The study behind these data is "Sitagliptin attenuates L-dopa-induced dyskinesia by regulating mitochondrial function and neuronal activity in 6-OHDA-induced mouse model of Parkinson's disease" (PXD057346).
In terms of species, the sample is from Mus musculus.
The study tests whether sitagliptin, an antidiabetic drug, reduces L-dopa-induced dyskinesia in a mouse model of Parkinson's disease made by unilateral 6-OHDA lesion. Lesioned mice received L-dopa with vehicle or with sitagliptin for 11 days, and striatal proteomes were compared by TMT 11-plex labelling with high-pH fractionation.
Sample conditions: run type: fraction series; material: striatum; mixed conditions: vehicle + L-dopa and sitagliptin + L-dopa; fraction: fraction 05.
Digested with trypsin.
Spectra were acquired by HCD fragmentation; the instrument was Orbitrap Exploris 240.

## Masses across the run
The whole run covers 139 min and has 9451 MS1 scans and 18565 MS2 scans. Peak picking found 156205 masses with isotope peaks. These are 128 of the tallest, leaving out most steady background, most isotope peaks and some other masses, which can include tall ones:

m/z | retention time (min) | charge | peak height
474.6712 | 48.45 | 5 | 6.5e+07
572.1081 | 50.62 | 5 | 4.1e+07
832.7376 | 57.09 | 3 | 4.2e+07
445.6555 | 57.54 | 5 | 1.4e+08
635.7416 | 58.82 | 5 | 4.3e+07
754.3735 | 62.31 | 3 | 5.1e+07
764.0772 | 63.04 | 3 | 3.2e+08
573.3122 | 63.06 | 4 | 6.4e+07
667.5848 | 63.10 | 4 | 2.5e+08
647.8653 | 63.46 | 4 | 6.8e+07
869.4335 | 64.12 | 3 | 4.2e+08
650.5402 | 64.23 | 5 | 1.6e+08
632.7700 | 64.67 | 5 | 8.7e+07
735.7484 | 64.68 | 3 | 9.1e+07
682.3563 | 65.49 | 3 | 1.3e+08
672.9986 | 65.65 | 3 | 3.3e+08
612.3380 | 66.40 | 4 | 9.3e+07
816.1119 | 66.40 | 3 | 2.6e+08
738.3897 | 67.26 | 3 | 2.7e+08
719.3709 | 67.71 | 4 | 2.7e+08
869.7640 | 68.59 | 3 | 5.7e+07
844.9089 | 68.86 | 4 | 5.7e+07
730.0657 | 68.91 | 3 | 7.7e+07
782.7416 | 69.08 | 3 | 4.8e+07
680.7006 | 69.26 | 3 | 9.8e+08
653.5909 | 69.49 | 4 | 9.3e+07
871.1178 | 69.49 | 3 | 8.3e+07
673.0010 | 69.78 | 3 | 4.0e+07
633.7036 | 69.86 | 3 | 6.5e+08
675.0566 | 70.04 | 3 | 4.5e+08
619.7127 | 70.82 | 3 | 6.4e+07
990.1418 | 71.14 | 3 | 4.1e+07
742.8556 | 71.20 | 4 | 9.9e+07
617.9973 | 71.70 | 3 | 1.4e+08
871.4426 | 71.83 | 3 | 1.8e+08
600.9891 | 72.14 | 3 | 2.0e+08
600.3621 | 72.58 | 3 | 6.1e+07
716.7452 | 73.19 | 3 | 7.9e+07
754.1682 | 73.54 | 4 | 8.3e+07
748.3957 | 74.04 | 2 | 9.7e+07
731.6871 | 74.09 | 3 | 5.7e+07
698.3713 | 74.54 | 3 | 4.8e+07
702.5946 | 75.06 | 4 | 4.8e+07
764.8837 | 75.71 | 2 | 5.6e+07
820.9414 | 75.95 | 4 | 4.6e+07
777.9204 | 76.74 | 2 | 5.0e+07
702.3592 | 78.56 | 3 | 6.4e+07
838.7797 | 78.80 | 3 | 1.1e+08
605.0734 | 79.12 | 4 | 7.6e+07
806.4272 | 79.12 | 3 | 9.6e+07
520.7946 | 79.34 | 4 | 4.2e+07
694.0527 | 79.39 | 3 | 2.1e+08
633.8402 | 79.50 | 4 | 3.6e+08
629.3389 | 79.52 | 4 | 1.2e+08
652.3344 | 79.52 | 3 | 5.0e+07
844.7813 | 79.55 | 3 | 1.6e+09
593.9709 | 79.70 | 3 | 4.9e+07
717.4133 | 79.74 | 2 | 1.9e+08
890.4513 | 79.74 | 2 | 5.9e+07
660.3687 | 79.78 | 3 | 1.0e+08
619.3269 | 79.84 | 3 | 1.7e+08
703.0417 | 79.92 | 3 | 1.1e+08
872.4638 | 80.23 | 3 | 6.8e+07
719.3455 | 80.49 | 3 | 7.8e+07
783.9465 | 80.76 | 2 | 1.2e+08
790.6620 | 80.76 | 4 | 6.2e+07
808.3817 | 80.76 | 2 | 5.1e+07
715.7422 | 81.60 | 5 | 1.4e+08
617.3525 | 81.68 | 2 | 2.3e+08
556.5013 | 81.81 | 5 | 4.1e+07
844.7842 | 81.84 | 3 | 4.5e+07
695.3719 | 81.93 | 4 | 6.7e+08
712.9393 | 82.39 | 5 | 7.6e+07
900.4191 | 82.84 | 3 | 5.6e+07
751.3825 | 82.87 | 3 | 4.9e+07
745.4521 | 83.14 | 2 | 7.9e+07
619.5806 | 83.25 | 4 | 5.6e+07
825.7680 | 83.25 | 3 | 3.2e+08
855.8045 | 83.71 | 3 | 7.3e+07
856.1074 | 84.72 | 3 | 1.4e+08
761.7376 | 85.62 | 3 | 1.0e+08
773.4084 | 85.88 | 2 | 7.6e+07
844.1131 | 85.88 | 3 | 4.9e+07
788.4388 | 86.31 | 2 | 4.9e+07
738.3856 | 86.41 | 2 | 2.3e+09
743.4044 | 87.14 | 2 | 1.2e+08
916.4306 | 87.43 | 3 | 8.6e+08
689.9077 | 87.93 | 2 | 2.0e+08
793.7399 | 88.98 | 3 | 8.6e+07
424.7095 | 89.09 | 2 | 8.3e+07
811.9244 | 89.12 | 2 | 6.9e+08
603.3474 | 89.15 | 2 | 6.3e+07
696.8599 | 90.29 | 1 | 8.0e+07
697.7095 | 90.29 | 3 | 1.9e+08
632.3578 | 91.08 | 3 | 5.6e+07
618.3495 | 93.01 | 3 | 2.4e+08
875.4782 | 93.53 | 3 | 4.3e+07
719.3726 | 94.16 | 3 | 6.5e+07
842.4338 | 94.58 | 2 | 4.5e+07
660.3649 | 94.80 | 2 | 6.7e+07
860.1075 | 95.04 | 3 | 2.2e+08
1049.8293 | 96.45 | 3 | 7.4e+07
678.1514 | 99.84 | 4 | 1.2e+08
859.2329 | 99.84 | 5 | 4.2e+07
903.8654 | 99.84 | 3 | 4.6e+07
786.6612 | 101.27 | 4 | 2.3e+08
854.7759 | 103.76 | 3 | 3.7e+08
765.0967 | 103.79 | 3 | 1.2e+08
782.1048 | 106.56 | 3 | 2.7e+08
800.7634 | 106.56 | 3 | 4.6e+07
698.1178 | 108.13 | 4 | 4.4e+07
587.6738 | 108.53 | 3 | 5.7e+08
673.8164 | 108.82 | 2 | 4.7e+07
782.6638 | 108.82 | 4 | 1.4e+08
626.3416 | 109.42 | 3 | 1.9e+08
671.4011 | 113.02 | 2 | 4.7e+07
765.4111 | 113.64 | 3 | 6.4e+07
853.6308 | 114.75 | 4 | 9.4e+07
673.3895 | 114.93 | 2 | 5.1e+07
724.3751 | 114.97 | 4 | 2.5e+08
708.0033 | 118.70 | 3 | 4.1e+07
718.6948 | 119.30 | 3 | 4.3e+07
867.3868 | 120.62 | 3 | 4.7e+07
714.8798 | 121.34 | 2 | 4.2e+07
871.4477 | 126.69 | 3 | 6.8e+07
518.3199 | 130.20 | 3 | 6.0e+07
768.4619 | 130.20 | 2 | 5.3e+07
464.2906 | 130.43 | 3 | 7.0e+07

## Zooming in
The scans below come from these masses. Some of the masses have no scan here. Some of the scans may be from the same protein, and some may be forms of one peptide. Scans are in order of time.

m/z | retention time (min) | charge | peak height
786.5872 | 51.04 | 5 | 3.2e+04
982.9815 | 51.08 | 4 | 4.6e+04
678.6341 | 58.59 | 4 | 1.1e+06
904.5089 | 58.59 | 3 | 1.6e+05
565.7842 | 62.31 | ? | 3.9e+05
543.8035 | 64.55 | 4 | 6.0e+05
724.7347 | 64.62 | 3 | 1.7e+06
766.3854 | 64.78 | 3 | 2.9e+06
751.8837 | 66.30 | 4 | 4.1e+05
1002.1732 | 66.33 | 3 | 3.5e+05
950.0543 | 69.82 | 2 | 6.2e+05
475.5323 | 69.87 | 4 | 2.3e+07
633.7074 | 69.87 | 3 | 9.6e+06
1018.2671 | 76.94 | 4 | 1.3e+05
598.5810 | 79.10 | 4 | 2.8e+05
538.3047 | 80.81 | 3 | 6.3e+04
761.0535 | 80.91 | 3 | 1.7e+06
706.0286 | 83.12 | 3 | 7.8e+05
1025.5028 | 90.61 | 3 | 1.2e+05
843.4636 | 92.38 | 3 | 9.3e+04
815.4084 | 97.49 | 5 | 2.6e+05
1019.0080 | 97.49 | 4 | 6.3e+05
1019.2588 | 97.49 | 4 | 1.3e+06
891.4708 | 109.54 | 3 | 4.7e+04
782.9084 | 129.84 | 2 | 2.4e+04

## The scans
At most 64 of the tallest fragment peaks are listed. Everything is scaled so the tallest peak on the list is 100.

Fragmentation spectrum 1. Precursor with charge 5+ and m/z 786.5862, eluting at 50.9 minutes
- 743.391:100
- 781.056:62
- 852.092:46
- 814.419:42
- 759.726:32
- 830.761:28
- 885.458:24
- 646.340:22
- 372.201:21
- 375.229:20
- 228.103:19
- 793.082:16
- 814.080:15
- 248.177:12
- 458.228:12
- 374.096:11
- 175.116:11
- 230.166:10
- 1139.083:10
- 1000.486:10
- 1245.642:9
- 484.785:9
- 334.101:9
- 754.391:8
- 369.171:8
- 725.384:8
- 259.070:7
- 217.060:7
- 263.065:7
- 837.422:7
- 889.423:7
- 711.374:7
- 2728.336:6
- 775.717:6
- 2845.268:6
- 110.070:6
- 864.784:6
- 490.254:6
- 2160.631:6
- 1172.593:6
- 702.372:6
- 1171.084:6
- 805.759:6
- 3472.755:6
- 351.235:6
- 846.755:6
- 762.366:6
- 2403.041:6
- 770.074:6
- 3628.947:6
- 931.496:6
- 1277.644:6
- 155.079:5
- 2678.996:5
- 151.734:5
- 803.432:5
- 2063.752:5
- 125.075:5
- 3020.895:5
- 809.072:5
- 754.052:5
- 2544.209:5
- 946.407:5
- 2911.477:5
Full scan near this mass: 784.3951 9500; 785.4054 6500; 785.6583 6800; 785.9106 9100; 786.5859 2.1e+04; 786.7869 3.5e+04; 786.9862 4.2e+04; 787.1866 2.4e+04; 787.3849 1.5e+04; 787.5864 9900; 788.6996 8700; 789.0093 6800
Peptide call: (tmt)-K(tmt)NHEEEM(ox)LALRGQTGGDVNVEM(ox)DAAPGVDLSR 90%
Interpreted peaks: 110.070 -> Imm-H, 155.079 -> internal PG, 175.116 -> y1, 230.166 -> whole tag, 263.065 -> internal M(ox)D, 334.101 -> internal M(ox)DA, 351.235 -> b2++, 369.171 -> internal PGVD, 372.201 -> y7++, 375.229 -> y3, 458.228 -> b7+++, 490.254 -> y4, 646.340 -> y6, 725.384 -> y7-H2O, 743.391 -> y7, 781.056 -> b17+++, 814.080 -> b18+++, 814.419 -> y8, 852.092 -> b19+++, 885.458 -> y9, 1000.486 -> y10, 1171.084 -> b17++, 1277.644 -> b19++

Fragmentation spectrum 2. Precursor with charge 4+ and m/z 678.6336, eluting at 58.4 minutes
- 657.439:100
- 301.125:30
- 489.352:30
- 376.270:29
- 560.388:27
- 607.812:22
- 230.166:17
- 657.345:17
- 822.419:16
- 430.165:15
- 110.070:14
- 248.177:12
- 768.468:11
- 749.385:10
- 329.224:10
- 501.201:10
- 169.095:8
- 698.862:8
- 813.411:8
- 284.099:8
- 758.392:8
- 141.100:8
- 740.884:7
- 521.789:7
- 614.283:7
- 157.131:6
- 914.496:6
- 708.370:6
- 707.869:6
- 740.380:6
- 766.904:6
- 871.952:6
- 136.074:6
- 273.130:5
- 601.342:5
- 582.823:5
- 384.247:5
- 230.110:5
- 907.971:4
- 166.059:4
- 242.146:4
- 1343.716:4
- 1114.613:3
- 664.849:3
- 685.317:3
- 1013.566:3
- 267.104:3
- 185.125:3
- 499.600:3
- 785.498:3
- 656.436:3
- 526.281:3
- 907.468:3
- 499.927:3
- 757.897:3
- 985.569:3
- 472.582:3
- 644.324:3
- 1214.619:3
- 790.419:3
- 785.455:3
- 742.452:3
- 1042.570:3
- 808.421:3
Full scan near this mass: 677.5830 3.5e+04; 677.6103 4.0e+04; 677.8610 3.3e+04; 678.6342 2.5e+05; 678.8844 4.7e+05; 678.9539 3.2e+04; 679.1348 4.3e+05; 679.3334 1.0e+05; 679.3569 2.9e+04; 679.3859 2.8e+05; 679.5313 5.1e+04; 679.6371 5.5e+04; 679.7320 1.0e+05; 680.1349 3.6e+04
Peptide call: YHEALAK(tmt)GDVTTQVALQPALK(tmt) 99%
Interpreted peaks: 110.070 -> Imm-H, 136.074 -> Imm-Y, 141.100 -> internal PA-CO, 157.131 -> internal AL-CO, 169.095 -> internal PA, 185.125 -> internal AL, 230.110 -> internal TQ, 230.166 -> whole tag, 242.146 -> internal LQ, 267.104 -> internal HE, 273.130 -> a2, 301.125 -> b2, 329.224 -> y4++, 376.270 -> y1, 430.165 -> b3, 489.352 -> y2, 501.201 -> b4, 521.789 -> b7++, 560.388 -> y3, 601.342 -> internal AK(tmt)GD, 607.812 -> b9++, 614.283 -> b5, 657.345 -> b10++, 657.439 -> y4, 685.317 -> b6, 698.862 -> b11-H2O++, 707.869 -> b11++, 708.370 -> b11++ iso1, 749.385 -> b12-H2O++, 758.392 -> b12++, 768.468 -> y5-NH3, 785.498 -> y5, 813.411 -> b13-H2O++, 822.419 -> b13++, 871.952 -> b14++, 907.468 -> b15++, 907.971 -> b15++ iso1, 1042.570 -> b7, 1214.619 -> b9

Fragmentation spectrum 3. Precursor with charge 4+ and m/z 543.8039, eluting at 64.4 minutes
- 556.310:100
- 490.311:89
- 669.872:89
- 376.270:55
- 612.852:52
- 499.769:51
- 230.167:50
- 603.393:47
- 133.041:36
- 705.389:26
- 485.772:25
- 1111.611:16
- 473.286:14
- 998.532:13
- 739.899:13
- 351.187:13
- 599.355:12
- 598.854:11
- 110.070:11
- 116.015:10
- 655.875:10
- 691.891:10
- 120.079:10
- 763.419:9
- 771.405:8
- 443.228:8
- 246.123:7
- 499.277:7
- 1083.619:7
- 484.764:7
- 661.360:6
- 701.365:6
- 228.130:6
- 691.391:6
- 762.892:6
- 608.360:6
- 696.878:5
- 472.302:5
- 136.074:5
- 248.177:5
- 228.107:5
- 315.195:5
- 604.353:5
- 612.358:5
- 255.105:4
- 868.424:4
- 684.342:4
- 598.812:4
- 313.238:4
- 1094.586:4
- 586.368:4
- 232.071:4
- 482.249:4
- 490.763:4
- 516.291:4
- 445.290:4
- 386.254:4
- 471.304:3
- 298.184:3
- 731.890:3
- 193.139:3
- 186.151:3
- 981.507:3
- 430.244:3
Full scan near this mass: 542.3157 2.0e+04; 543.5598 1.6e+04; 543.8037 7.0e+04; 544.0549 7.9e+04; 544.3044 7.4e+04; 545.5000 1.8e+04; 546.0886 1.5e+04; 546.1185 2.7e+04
Peptide call: (tmt)-EARDPSLLINAC(cam)LNK(tmt) 99%
Interpreted peaks: 133.041 -> Imm-C(cam), 228.130 -> internal IN, 230.167 -> whole tag, 232.071 -> internal AC(cam), 351.187 -> b4++, 376.270 -> y1, 430.244 -> b2, 443.228 -> b6++, 472.302 -> y2-H2O, 473.286 -> y2-NH3, 490.311 -> y2, 490.763 -> b7-H2O++, 499.769 -> b7++, 556.310 -> b8++, 586.368 -> y3-NH3, 603.393 -> y3, 612.852 -> b9++, 661.360 -> b10-NH3++, 669.872 -> b10++, 684.342 -> b4-NH3, 696.878 -> b11-NH3++, 701.365 -> b4, 705.389 -> b11++, 763.419 -> y4, 868.424 -> b6-NH3, 981.507 -> b7-NH3, 998.532 -> b7, 1083.619 -> a8, 1094.586 -> b8-NH3, 1111.611 -> b8

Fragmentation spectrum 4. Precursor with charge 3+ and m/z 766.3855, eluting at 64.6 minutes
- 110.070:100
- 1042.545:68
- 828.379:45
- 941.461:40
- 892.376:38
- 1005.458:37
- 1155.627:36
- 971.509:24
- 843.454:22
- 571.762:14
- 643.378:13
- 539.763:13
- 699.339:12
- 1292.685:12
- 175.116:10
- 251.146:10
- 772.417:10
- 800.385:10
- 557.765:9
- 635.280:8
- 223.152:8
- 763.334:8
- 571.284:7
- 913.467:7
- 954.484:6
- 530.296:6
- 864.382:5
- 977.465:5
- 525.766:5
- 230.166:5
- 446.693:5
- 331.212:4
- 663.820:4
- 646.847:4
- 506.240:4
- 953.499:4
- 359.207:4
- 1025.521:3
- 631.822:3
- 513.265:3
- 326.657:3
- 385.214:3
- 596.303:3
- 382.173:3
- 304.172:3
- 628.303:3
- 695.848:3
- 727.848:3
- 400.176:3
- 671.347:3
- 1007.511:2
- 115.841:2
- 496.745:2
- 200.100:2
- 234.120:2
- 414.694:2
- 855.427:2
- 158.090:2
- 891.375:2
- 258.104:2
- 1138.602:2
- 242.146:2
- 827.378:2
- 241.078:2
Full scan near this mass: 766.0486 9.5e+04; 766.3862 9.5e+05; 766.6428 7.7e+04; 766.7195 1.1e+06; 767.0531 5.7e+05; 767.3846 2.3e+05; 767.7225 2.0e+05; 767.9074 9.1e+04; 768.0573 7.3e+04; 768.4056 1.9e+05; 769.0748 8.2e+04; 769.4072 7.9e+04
Peptide call: (tmt)-EM(ox)EQELHLAQAEIQNLR 99%
Interpreted peaks: 110.070 -> Imm-H, 158.090 -> y1-NH3, 175.116 -> y1, 200.100 -> internal AQ, 223.152 -> internal LH-CO, 230.166 -> whole tag, 242.146 -> internal IQ, 251.146 -> internal LH, 258.104 -> internal EQ, 331.212 -> a1, 359.207 -> b1, 385.214 -> y3-NH3, 400.176 -> internal AQAE, 506.240 -> b2, 513.265 -> y9-NH3++, 530.296 -> y4, 571.284 -> b3-CH4SO, 571.762 -> b7++, 628.303 -> b8++, 635.280 -> b3, 643.378 -> y5, 646.847 -> y11++, 663.820 -> b9++, 699.339 -> b4-CH4SO, 727.848 -> b10++, 763.334 -> b4, 772.417 -> y6, 828.379 -> b5-CH4SO, 843.454 -> y7, 864.382 -> a5, 892.376 -> b5, 941.461 -> b6-CH4SO, 953.499 -> y8-H2O, 954.484 -> y8-NH3, 971.509 -> y8, 977.465 -> a6, 1005.458 -> b6, 1025.521 -> y9-NH3, 1042.545 -> y9, 1138.602 -> y10-NH3, 1155.627 -> y10, 1292.685 -> y11

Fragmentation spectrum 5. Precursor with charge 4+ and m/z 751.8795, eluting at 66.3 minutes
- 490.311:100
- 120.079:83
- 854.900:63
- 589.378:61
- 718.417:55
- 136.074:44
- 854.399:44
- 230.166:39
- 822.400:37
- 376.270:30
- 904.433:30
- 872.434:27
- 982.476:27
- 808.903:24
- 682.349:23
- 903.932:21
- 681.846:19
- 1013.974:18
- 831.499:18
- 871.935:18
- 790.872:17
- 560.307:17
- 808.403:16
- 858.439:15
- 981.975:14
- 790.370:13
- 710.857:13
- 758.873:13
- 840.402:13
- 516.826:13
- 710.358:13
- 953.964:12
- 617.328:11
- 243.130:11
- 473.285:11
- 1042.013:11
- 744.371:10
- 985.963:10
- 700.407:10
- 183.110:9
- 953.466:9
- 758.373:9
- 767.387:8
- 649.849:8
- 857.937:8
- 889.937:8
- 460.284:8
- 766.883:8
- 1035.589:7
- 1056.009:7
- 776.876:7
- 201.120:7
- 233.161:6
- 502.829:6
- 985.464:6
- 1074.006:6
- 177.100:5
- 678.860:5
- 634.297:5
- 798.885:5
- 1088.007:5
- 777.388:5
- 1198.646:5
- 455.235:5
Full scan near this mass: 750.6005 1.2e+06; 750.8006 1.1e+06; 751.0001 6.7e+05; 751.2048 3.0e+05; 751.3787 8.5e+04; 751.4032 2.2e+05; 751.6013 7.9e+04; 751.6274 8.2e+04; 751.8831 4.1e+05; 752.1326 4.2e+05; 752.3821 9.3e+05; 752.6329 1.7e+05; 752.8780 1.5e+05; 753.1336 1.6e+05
Peptide call: (tmt)-M(ox)QEQK(tmt)NEGC(cam)QVYGFLEVNK(tmt) 99%
Interpreted peaks: 120.079 -> Imm-F, 136.074 -> Imm-Y, 230.166 -> whole tag, 243.130 -> internal LE, 376.270 -> y1, 473.285 -> y2-NH3, 490.311 -> y2, 560.307 -> b5++, 589.378 -> y3, 617.328 -> b6++, 634.297 -> b3, 681.846 -> b7++, 682.349 -> b7++ iso1, 700.407 -> y4-H2O, 710.358 -> b8++, 710.857 -> b8++ iso1, 718.417 -> y4, 790.370 -> b9++, 790.872 -> b9++ iso1, 831.499 -> y5, 854.399 -> b10++, 854.900 -> b10++ iso1, 903.932 -> b11++, 904.433 -> b11++ iso1, 985.464 -> b12++, 985.963 -> b12++ iso1, 1013.974 -> b13++, 1035.589 -> y7, 1198.646 -> y8

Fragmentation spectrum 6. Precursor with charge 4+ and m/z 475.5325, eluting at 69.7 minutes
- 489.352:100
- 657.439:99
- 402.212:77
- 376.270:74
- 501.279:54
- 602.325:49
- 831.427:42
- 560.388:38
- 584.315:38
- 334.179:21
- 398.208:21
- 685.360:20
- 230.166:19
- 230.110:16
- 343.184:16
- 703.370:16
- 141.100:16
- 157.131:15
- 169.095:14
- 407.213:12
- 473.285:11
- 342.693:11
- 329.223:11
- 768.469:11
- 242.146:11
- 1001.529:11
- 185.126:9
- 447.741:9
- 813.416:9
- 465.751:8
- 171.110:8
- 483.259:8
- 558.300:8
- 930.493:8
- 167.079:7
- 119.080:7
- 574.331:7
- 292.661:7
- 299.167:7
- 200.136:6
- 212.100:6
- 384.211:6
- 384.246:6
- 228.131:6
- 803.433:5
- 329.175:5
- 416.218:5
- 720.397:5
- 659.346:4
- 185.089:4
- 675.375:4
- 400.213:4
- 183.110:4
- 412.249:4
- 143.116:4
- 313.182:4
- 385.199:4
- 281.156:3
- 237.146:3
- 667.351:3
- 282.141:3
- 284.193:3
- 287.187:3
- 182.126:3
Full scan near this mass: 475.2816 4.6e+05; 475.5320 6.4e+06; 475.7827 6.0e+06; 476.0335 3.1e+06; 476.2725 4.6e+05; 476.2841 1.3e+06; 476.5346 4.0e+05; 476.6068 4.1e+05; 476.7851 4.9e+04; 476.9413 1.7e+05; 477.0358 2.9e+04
Compared with scan 2, the neutral mass is about 812.40 Da lighter. The peaks in common include that scan's y1, y2, y3, y4 and y4++. Shifted by that mass: scan 2's b9 to 402.212 (b2 here).
Peptide call: (tmt)-GDVTTQVALQPALK(tmt) 99%
Interpreted peaks: 141.100 -> internal PA-CO, 143.116 -> internal VA-CO, 157.131 -> internal AL-CO, 169.095 -> internal PA, 171.110 -> internal VA, 185.126 -> internal AL, 200.136 -> internal QV-CO, 212.100 -> internal TQ-H2O, 228.131 -> internal QV, 230.110 -> internal TQ, 230.166 -> whole tag, 242.146 -> internal LQ, 284.193 -> internal VAL, 287.187 -> b1, 299.167 -> internal QVA, 313.182 -> internal ALQ, 329.175 -> internal TQV, 329.223 -> y4++, 376.270 -> y1, 400.213 -> internal TQVA, 402.212 -> b2, 412.249 -> internal QVAL, 473.285 -> a3, 489.352 -> y2, 501.279 -> b3, 560.388 -> y3, 574.331 -> a4, 584.315 -> b4-H2O, 602.325 -> b4, 657.439 -> y4, 675.375 -> a5, 685.360 -> b5-H2O, 703.370 -> b5, 768.469 -> y5-NH3, 803.433 -> a6, 813.416 -> b6-H2O, 831.427 -> b6, 930.493 -> b7, 1001.529 -> b8

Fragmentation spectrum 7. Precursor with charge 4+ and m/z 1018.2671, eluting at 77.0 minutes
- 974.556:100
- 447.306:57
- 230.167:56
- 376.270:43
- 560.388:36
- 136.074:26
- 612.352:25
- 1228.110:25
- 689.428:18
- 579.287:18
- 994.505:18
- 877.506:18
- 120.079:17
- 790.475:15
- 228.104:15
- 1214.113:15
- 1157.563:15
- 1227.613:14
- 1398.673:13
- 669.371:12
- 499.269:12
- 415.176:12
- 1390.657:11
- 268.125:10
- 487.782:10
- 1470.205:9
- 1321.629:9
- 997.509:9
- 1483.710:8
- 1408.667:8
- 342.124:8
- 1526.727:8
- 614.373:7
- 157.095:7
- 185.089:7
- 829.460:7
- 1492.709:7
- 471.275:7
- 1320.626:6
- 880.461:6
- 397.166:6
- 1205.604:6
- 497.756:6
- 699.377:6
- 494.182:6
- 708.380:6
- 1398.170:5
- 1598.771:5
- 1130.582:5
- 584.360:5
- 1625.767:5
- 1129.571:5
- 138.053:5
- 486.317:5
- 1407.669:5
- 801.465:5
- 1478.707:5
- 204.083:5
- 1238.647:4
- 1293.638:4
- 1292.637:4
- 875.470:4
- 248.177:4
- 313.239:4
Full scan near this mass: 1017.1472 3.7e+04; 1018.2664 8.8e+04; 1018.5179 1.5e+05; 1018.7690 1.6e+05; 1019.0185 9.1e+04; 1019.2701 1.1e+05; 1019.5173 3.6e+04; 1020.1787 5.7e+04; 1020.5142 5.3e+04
Peptide call: RGWVLGPNNYYSFASQQQK(tmt)PEDSTIPSTELAK(tmt) 99%
Interpreted peaks: 120.079 -> Imm-F, 136.074 -> Imm-Y, 157.095 -> internal PS-CO, 185.089 -> internal PS, 230.167 -> whole tag, 342.124 -> internal PED, 376.270 -> y1, 415.176 -> internal PSTE, 447.306 -> y2, 471.275 -> a4, 486.317 -> internal QK(tmt), 487.782 -> y7++, 497.756 -> b9++, 499.269 -> b4, 560.388 -> y3, 579.287 -> b10++, 584.360 -> a5, 612.352 -> b5, 614.373 -> internal QQK(tmt), 669.371 -> b6, 689.428 -> y4, 699.377 -> internal K(tmt)PED, 790.475 -> y5, 877.506 -> y6, 880.461 -> b8, 974.556 -> y7, 994.505 -> b9, 1129.571 -> a10, 1130.582 -> a10 iso1, 1157.563 -> b10, 1227.613 -> b19++, 1228.110 -> b19++ iso1, 1292.637 -> a11, 1293.638 -> a11 iso1, 1320.626 -> b11, 1321.629 -> b11 iso1, 1398.170 -> b22++, 1398.673 -> b22++ iso1, 1407.669 -> b12, 1408.667 -> b12 iso1, 1625.767 -> b14

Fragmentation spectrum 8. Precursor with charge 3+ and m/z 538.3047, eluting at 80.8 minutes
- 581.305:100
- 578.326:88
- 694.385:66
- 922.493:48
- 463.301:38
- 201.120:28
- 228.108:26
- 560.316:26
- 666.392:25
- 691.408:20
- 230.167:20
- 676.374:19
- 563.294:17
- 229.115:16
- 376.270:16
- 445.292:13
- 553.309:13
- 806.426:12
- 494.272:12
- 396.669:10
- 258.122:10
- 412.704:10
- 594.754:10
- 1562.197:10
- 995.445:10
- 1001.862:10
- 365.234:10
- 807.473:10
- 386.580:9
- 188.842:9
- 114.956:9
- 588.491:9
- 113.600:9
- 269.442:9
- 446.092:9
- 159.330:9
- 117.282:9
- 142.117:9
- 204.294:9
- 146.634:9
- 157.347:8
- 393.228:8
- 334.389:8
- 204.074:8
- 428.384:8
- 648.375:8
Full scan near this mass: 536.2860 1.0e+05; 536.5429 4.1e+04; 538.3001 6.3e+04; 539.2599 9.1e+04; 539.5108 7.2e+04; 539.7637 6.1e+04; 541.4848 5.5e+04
Peptide call: (tmt)-YTSILDLDSK(tmt) 99%
Interpreted peaks: 201.120 -> internal SI, 229.115 -> internal LD, 230.167 -> whole tag, 365.234 -> a1, 376.270 -> y1, 393.228 -> b1, 445.292 -> y2-H2O, 463.301 -> y2, 494.272 -> b2, 553.309 -> a3, 560.316 -> y8++, 563.294 -> b3-H2O, 578.326 -> y3, 581.305 -> b3, 666.392 -> a4, 676.374 -> b4-H2O, 691.408 -> y4, 694.385 -> b4, 806.426 -> y5, 807.473 -> b5, 922.493 -> b6

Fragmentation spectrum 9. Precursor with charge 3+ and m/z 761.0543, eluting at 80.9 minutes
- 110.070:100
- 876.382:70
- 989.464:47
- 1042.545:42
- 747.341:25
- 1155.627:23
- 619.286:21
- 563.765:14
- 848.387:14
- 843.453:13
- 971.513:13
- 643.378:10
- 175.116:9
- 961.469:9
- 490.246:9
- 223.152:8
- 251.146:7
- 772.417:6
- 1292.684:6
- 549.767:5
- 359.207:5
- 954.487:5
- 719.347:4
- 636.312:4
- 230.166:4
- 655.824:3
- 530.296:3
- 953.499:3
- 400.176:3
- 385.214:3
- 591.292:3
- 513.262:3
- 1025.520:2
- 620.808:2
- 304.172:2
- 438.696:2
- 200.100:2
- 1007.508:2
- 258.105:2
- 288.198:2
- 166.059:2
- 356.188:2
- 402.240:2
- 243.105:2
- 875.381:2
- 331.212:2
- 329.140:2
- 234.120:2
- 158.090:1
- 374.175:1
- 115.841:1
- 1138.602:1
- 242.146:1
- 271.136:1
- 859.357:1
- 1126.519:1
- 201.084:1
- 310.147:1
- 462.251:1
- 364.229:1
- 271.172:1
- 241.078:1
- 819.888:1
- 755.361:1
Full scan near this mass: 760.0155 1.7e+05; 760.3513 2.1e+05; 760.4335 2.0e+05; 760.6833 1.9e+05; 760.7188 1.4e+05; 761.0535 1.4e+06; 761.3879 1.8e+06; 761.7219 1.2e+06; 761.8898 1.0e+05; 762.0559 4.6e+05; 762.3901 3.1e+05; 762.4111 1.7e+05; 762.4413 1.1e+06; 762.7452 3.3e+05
Relative to scan 4, this peptide measures about 15.99 Da lighter. Recurring here: that scan's y4, y5, y6, y7, y8, y9, y10 and y11. Shifted by that mass: scan 4's b2 to 490.246, b3 to 619.286, b4 to 747.341, b5 to 876.382, b6 to 989.464.
Peptide call: (tmt)-EMEQELHLAQAEIQNLR 99%
Interpreted peaks: 110.070 -> Imm-H, 158.090 -> y1-NH3, 175.116 -> y1, 200.100 -> internal AQ, 201.084 -> internal AE, 223.152 -> internal LH-CO, 230.166 -> whole tag, 242.146 -> internal IQ, 243.105 -> internal QN, 251.146 -> internal LH, 258.105 -> internal EQ, 271.136 -> internal AQA, 271.172 -> y2-NH3, 288.198 -> y2, 329.140 -> internal QAE, 331.212 -> a1, 356.188 -> internal IQN, 359.207 -> b1, 364.229 -> internal LHL, 385.214 -> y3-NH3, 400.176 -> internal AQAE, 402.240 -> y3, 462.251 -> a2, 490.246 -> b2, 513.262 -> y9-NH3++, 530.296 -> y4, 563.765 -> b7++, 591.292 -> a3, 619.286 -> b3, 643.378 -> y5, 655.824 -> b9++, 719.347 -> a4, 747.341 -> b4, 772.417 -> y6, 819.888 -> b12++, 843.453 -> y7, 848.387 -> a5, 859.357 -> b5-NH3, 876.382 -> b5, 953.499 -> y8-H2O, 954.487 -> y8-NH3, 961.469 -> a6, 971.513 -> y8, 989.464 -> b6, 1025.520 -> y9-NH3, 1042.545 -> y9, 1126.519 -> b7, 1138.602 -> y10-NH3, 1155.627 -> y10, 1292.684 -> y11

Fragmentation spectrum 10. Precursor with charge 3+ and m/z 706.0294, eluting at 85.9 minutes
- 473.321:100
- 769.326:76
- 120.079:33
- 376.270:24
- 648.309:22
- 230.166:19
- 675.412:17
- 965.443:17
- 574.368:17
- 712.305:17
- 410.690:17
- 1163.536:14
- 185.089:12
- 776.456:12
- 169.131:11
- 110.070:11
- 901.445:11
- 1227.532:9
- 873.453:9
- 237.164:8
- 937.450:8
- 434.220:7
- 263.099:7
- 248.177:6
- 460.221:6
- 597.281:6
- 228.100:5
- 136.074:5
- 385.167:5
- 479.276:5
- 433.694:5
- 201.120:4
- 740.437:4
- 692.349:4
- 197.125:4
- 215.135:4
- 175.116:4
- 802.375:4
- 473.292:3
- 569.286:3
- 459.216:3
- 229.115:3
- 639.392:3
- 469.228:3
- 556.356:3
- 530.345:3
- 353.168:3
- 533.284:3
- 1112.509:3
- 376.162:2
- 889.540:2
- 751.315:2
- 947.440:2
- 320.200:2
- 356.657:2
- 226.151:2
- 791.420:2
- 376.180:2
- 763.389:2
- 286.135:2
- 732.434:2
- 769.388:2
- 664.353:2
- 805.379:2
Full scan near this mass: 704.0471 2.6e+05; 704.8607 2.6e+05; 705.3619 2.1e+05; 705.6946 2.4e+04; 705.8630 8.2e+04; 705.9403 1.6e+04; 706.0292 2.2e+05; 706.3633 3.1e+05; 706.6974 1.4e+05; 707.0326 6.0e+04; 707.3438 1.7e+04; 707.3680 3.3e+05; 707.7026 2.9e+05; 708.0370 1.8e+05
Peptide call: (tmt)-GM(ox)YDGPVFDLTTTPK(tmt) 99%
Interpreted peaks: 120.079 -> Imm-F, 136.074 -> Imm-Y, 169.131 -> internal PV-CO, 197.125 -> internal PV, 201.120 -> internal DL-CO, 215.135 -> internal LT, 229.115 -> internal DL, 230.166 -> whole tag, 237.164 -> y2++, 263.099 -> internal FD, 376.180 -> internal FDL, 376.270 -> y1, 434.220 -> b2, 459.216 -> internal PVFD, 473.321 -> y2, 533.284 -> b3-CH4SO, 556.356 -> y3-H2O, 569.286 -> a3, 574.368 -> y3, 597.281 -> b3, 648.309 -> b4-CH4SO, 675.412 -> y4, 712.305 -> b4, 751.315 -> b5-H2O, 769.326 -> b5, 776.456 -> y5, 802.375 -> b6-CH4SO, 889.540 -> y6, 901.445 -> b7-CH4SO, 937.450 -> a7, 947.440 -> b7-H2O, 965.443 -> b7, 1112.509 -> b8, 1163.536 -> b9-CH4SO, 1227.532 -> b9

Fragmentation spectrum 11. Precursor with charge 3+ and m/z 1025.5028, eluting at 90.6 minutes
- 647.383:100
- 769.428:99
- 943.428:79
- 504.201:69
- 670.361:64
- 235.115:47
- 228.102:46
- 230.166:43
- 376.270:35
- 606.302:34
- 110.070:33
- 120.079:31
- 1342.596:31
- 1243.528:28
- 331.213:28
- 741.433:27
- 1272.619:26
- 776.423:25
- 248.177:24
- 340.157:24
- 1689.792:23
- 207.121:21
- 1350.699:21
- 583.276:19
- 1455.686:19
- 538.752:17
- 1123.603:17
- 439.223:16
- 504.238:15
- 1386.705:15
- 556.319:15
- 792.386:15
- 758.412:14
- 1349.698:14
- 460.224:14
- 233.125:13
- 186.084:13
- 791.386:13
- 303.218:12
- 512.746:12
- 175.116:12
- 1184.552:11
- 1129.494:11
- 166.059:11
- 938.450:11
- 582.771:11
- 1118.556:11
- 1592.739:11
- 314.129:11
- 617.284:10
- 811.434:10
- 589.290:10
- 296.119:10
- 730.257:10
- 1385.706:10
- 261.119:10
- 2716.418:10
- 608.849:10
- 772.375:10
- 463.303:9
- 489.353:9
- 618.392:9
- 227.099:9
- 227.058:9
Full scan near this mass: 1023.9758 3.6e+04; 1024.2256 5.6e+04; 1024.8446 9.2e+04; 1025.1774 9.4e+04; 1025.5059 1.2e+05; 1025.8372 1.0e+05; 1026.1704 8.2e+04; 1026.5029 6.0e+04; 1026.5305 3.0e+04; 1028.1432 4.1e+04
Peptide call: (tmt)-TPQNVPYQDLPHLVNADGQYLFC(cam)R 99%
Interpreted peaks: 110.070 -> Imm-H, 120.079 -> Imm-F, 175.116 -> y1, 230.166 -> whole tag, 303.218 -> a1, 331.213 -> b1, 340.157 -> internal PQN, 439.223 -> internal PQNV, 504.201 -> internal PYQD, 556.319 -> b3, 617.284 -> internal PYQDL, 670.361 -> b4, 741.433 -> a5, 769.428 -> b5, 943.428 -> y7, 1129.494 -> y9, 1243.528 -> y10, 1272.619 -> b9, 1342.596 -> y11, 1385.706 -> b10, 1386.705 -> b10 iso1, 1455.686 -> y12, 1592.739 -> y13, 1689.792 -> y14
Probable second peptide in the scan: (tmt)-GTM(ox)APSFSSAAGQLATPESFIEPSSK(tmt), charge 3, m/z 1024.84; its peaks: 376.270 -> y1, 463.303 -> y2, 606.302 -> b4, 647.383 -> y4, 776.423 -> y5, 1123.603 -> y8, 1349.698 -> y10

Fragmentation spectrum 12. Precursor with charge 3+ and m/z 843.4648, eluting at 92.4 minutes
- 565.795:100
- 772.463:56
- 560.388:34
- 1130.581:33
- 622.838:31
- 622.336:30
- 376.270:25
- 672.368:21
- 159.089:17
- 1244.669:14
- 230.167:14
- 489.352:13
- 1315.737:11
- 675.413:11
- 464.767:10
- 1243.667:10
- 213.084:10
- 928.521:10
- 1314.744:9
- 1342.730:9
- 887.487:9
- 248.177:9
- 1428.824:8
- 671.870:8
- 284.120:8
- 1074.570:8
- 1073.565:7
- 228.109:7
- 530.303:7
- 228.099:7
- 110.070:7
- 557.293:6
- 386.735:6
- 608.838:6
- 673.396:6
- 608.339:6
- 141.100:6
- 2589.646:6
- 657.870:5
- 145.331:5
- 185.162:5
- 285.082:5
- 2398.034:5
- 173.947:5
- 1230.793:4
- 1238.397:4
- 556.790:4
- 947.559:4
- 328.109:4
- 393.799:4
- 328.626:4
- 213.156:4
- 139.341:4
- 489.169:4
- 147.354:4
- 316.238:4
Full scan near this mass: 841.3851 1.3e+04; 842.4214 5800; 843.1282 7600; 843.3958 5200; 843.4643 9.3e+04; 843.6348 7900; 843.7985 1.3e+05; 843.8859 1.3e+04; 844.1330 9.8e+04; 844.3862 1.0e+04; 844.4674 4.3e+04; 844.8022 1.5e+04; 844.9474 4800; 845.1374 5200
Peptide call: (tmt)-RIAVGSDSDLVIWDPDALK(tmt) 99%
Interpreted peaks: 159.089 -> Imm-W, 185.162 -> internal LV-CO, 213.084 -> internal DP, 213.156 -> internal LV, 230.167 -> whole tag, 284.120 -> internal PDA, 328.109 -> internal DPD, 376.270 -> y1, 386.735 -> y5++, 464.767 -> b7++, 489.352 -> y2, 556.790 -> b9-H2O++, 560.388 -> y3, 565.795 -> b9++, 622.336 -> b10++, 622.838 -> b10++ iso1, 671.870 -> b11++, 675.413 -> y4, 772.463 -> y5, 887.487 -> y6, 928.521 -> b7, 1073.565 -> y7, 1074.570 -> y7 iso1, 1130.581 -> b9, 1243.667 -> b10, 1244.669 -> b10 iso1, 1314.744 -> a11, 1315.737 -> a11 iso1, 1342.730 -> b11

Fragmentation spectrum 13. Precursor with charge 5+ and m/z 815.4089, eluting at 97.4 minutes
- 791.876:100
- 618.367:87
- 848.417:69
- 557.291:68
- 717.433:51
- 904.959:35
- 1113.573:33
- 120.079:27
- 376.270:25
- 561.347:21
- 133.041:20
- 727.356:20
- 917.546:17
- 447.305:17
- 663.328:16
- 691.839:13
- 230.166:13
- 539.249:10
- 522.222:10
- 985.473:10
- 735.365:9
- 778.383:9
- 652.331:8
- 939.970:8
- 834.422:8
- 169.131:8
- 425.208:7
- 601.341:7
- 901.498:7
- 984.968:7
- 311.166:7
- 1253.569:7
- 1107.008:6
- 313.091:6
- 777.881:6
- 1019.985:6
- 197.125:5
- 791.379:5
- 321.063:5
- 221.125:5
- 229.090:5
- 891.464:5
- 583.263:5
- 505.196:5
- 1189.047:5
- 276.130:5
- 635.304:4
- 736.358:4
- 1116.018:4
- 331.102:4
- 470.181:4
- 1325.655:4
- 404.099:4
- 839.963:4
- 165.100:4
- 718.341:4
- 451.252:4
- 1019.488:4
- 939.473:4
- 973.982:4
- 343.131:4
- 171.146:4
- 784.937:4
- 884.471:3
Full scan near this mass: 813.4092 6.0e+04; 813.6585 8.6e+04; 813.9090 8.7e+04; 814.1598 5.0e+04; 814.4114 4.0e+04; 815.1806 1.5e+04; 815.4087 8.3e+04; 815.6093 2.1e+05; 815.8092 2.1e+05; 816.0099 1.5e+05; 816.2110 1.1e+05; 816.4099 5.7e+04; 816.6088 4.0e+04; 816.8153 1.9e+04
Peptide call: (tmt)-C(cam)IREIPDPDGAELLC(cam)C(cam)TFQPVNNNLTVVGNAK(tmt) 99%
Interpreted peaks: 120.079 -> Imm-F, 133.041 -> Imm-C(cam), 169.131 -> internal PV-CO, 197.125 -> internal PV, 229.090 -> internal NN, 230.166 -> whole tag, 276.130 -> internal FQ, 311.166 -> internal PVN, 321.063 -> internal C(cam)C(cam), 343.131 -> internal NNN, 376.270 -> y1, 425.208 -> internal PVNN, 447.305 -> y2, 451.252 -> b5++, 470.181 -> internal PDGAE, 539.249 -> internal PVNNN, 557.291 -> b7++, 561.347 -> y3, 583.263 -> internal PDGAEL, 601.341 -> y4-NH3, 618.367 -> y4, 652.331 -> internal PVNNNL, 663.328 -> b9++, 691.839 -> b10++, 717.433 -> y5, 727.356 -> b11++, 784.937 -> y13++, 791.876 -> b12++, 839.963 -> y14-H2O++, 848.417 -> b13++, 884.471 -> b5-NH3, 901.498 -> b5, 904.959 -> b14++, 917.546 -> y7, 984.968 -> b15++, 985.473 -> b15++ iso1, 1113.573 -> b7, 1189.047 -> b18++, 1325.655 -> b9

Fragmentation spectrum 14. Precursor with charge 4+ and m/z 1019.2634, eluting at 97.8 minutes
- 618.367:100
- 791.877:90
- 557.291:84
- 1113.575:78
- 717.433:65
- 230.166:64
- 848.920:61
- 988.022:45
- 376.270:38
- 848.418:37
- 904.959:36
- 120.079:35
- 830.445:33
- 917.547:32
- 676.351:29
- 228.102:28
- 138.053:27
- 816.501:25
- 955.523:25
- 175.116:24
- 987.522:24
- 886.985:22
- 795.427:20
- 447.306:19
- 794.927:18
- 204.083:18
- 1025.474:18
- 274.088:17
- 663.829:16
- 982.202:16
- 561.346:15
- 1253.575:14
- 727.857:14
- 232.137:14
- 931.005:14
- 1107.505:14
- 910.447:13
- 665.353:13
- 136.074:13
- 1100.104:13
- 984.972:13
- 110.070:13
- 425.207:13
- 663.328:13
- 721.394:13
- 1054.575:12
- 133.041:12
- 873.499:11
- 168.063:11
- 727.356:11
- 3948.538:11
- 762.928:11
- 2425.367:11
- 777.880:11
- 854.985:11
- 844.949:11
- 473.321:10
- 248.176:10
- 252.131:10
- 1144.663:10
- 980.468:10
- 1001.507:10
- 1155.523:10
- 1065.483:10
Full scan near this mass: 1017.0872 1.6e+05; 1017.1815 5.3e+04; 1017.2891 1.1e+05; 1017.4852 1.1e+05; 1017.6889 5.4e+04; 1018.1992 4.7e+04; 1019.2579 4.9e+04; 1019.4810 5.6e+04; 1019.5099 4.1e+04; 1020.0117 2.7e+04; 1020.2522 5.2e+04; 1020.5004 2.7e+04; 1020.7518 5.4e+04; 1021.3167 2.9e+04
Peptide call: (tmt)-C(cam)IREIPDPDGAELLC(cam)C(cam)TFQPVNNNLTVVGNAK(tmt) selected as M+1 75%; (tmt)-C(cam)IREIPDPDGAELLC(cam)C(cam)TFQ(deam)PVNNNLTVVGNAK(tmt) 5%
Either deamidation, or the instrument picked a heavier isotope.
Interpreted peaks, taking the likeliest candidate: 120.079 -> Imm-F, 133.041 -> Imm-C(cam), 230.166 -> whole tag, 376.270 -> y1, 425.207 -> internal PVNN, 447.306 -> y2, 557.291 -> b7++, 561.346 -> y3, 618.367 -> y4, 663.328 -> b9++, 663.829 -> b9++ iso1, 717.433 -> y5, 727.356 -> b11++, 727.857 -> b11++ iso1, 791.877 -> b12++, 816.501 -> y6, 848.418 -> b13++, 848.920 -> b13++ iso1, 904.959 -> b14++, 917.547 -> y7, 984.972 -> b15++, 1113.575 -> b7, 1144.663 -> y9

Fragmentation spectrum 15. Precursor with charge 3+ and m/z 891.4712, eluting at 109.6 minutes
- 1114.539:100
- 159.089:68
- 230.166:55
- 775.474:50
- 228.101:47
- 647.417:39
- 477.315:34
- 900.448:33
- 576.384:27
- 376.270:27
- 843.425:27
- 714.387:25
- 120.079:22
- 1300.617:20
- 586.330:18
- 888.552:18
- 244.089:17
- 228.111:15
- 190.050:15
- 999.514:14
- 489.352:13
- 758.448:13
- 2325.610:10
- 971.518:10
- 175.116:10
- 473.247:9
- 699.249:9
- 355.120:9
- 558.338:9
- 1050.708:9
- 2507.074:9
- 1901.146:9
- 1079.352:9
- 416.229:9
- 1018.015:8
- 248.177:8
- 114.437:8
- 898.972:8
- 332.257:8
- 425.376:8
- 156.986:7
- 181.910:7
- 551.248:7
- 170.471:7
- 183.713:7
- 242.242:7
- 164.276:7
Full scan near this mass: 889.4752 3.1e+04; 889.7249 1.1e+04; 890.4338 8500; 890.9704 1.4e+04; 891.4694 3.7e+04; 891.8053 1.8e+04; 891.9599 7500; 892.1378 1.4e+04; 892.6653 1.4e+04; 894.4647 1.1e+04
Peptide call: (tmt)-GEGLQEGVDWLQDQIQAVK(tmt)T 99%
Interpreted peaks: 159.089 -> Imm-W, 230.166 -> whole tag, 244.089 -> internal QD, 416.229 -> b2, 473.247 -> b3, 477.315 -> y2, 558.338 -> a4, 576.384 -> y3, 586.330 -> b4, 647.417 -> y4, 714.387 -> b5, 758.448 -> y5-NH3, 775.474 -> y5, 843.425 -> b6, 888.552 -> y6, 900.448 -> b7, 971.518 -> a8, 999.514 -> b8, 1114.539 -> b9, 1300.617 -> b10

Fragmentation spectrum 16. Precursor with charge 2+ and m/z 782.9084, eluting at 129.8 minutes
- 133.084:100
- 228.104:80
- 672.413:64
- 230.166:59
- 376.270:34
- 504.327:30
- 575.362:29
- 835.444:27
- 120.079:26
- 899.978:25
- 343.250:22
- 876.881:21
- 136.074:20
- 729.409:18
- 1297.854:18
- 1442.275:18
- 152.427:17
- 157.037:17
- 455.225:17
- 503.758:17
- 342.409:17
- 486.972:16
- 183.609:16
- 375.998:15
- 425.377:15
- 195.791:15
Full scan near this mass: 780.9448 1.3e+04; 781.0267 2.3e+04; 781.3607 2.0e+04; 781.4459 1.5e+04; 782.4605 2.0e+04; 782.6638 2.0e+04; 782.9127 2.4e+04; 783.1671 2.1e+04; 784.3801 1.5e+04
Peptide call: not identified

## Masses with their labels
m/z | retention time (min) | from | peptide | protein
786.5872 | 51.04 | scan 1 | (tmt)-K(tmt)NHEEEM(ox)LALRGQTGGDVNVEM(ox)DAAPGVDLSR | KRT16 of Homo sapiens (or a close relative), a contaminant
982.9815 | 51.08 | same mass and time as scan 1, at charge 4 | (tmt)-K(tmt)NHEEEM(ox)LALRGQTGGDVNVEM(ox)DAAPGVDLSR | KRT16 of Homo sapiens (or a close relative), a contaminant
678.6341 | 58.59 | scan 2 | YHEALAK(tmt)GDVTTQVALQPALK(tmt) | Sod2
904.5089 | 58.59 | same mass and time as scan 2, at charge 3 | YHEALAK(tmt)GDVTTQVALQPALK(tmt) | Sod2
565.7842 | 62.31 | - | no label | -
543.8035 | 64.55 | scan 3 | (tmt)-EARDPSLLINAC(cam)LNK(tmt) | Wdr13
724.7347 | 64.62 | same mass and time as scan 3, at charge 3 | (tmt)-EARDPSLLINAC(cam)LNK(tmt) | Wdr13
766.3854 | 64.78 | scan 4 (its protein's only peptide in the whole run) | (tmt)-EM(ox)EQELHLAQAEIQNLR | Ccdc136 (rests on one peptide)
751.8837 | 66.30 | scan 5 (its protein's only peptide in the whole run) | (tmt)-M(ox)QEQK(tmt)NEGC(cam)QVYGFLEVNK(tmt) | Ergic3 (rests on one peptide)
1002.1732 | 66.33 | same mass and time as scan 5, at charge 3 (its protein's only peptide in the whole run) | (tmt)-M(ox)QEQK(tmt)NEGC(cam)QVYGFLEVNK(tmt) | Ergic3 (rests on one peptide)
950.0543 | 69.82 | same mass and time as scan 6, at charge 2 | (tmt)-GDVTTQVALQPALK(tmt) | Sod2
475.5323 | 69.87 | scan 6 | (tmt)-GDVTTQVALQPALK(tmt) | Sod2
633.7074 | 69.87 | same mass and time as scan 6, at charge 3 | (tmt)-GDVTTQVALQPALK(tmt) | Sod2
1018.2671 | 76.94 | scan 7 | RGWVLGPNNYYSFASQQQK(tmt)PEDSTIPSTELAK(tmt) | Psmd8
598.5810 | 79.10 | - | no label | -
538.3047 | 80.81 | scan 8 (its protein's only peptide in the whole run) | (tmt)-YTSILDLDSK(tmt) | Smcr8 (rests on one peptide)
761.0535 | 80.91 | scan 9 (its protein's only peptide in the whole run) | (tmt)-EMEQELHLAQAEIQNLR | Ccdc136 (rests on one peptide)
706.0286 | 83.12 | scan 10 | (tmt)-GM(ox)YDGPVFDLTTTPK(tmt) | Dpysl3
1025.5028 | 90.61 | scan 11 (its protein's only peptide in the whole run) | (tmt)-TPQNVPYQDLPHLVNADGQYLFC(cam)R | Mgll (rests on one peptide)
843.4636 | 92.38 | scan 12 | (tmt)-RIAVGSDSDLVIWDPDALK(tmt) | Dpysl3
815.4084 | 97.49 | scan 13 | (tmt)-C(cam)IREIPDPDGAELLC(cam)C(cam)TFQPVNNNLTVVGNAK(tmt) | Wdr13
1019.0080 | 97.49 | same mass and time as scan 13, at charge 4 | (tmt)-C(cam)IREIPDPDGAELLC(cam)C(cam)TFQPVNNNLTVVGNAK(tmt) | Wdr13
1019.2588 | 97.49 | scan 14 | (tmt)-C(cam)IREIPDPDGAELLC(cam)C(cam)TFQPVNNNLTVVGNAK(tmt) selected as M+1 (uncertain) | Wdr13
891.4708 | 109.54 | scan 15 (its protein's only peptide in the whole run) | (tmt)-GEGLQEGVDWLQDQIQAVK(tmt)T | Arl6 (rests on one peptide)
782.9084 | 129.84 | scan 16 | no label | -

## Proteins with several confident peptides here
- Scans 2 and 6: 2 peptides of Superoxide dismutase [Mn], mitochondrial (Sod2, P09671). These scans cover residues 69-89 of its 222 residues.
- Scans 3, 13 and 14: 2 peptides of WD repeat-containing protein 13 (Wdr13, Q91V09). These scans cover residues 251-282 and 366-380 of its 485 residues.
- Scans 10 and 12: 2 peptides of Dihydropyrimidinase-related protein 3 (Dpysl3, Q62188). These scans cover residues 400-418 and 497-511 of its 570 residues.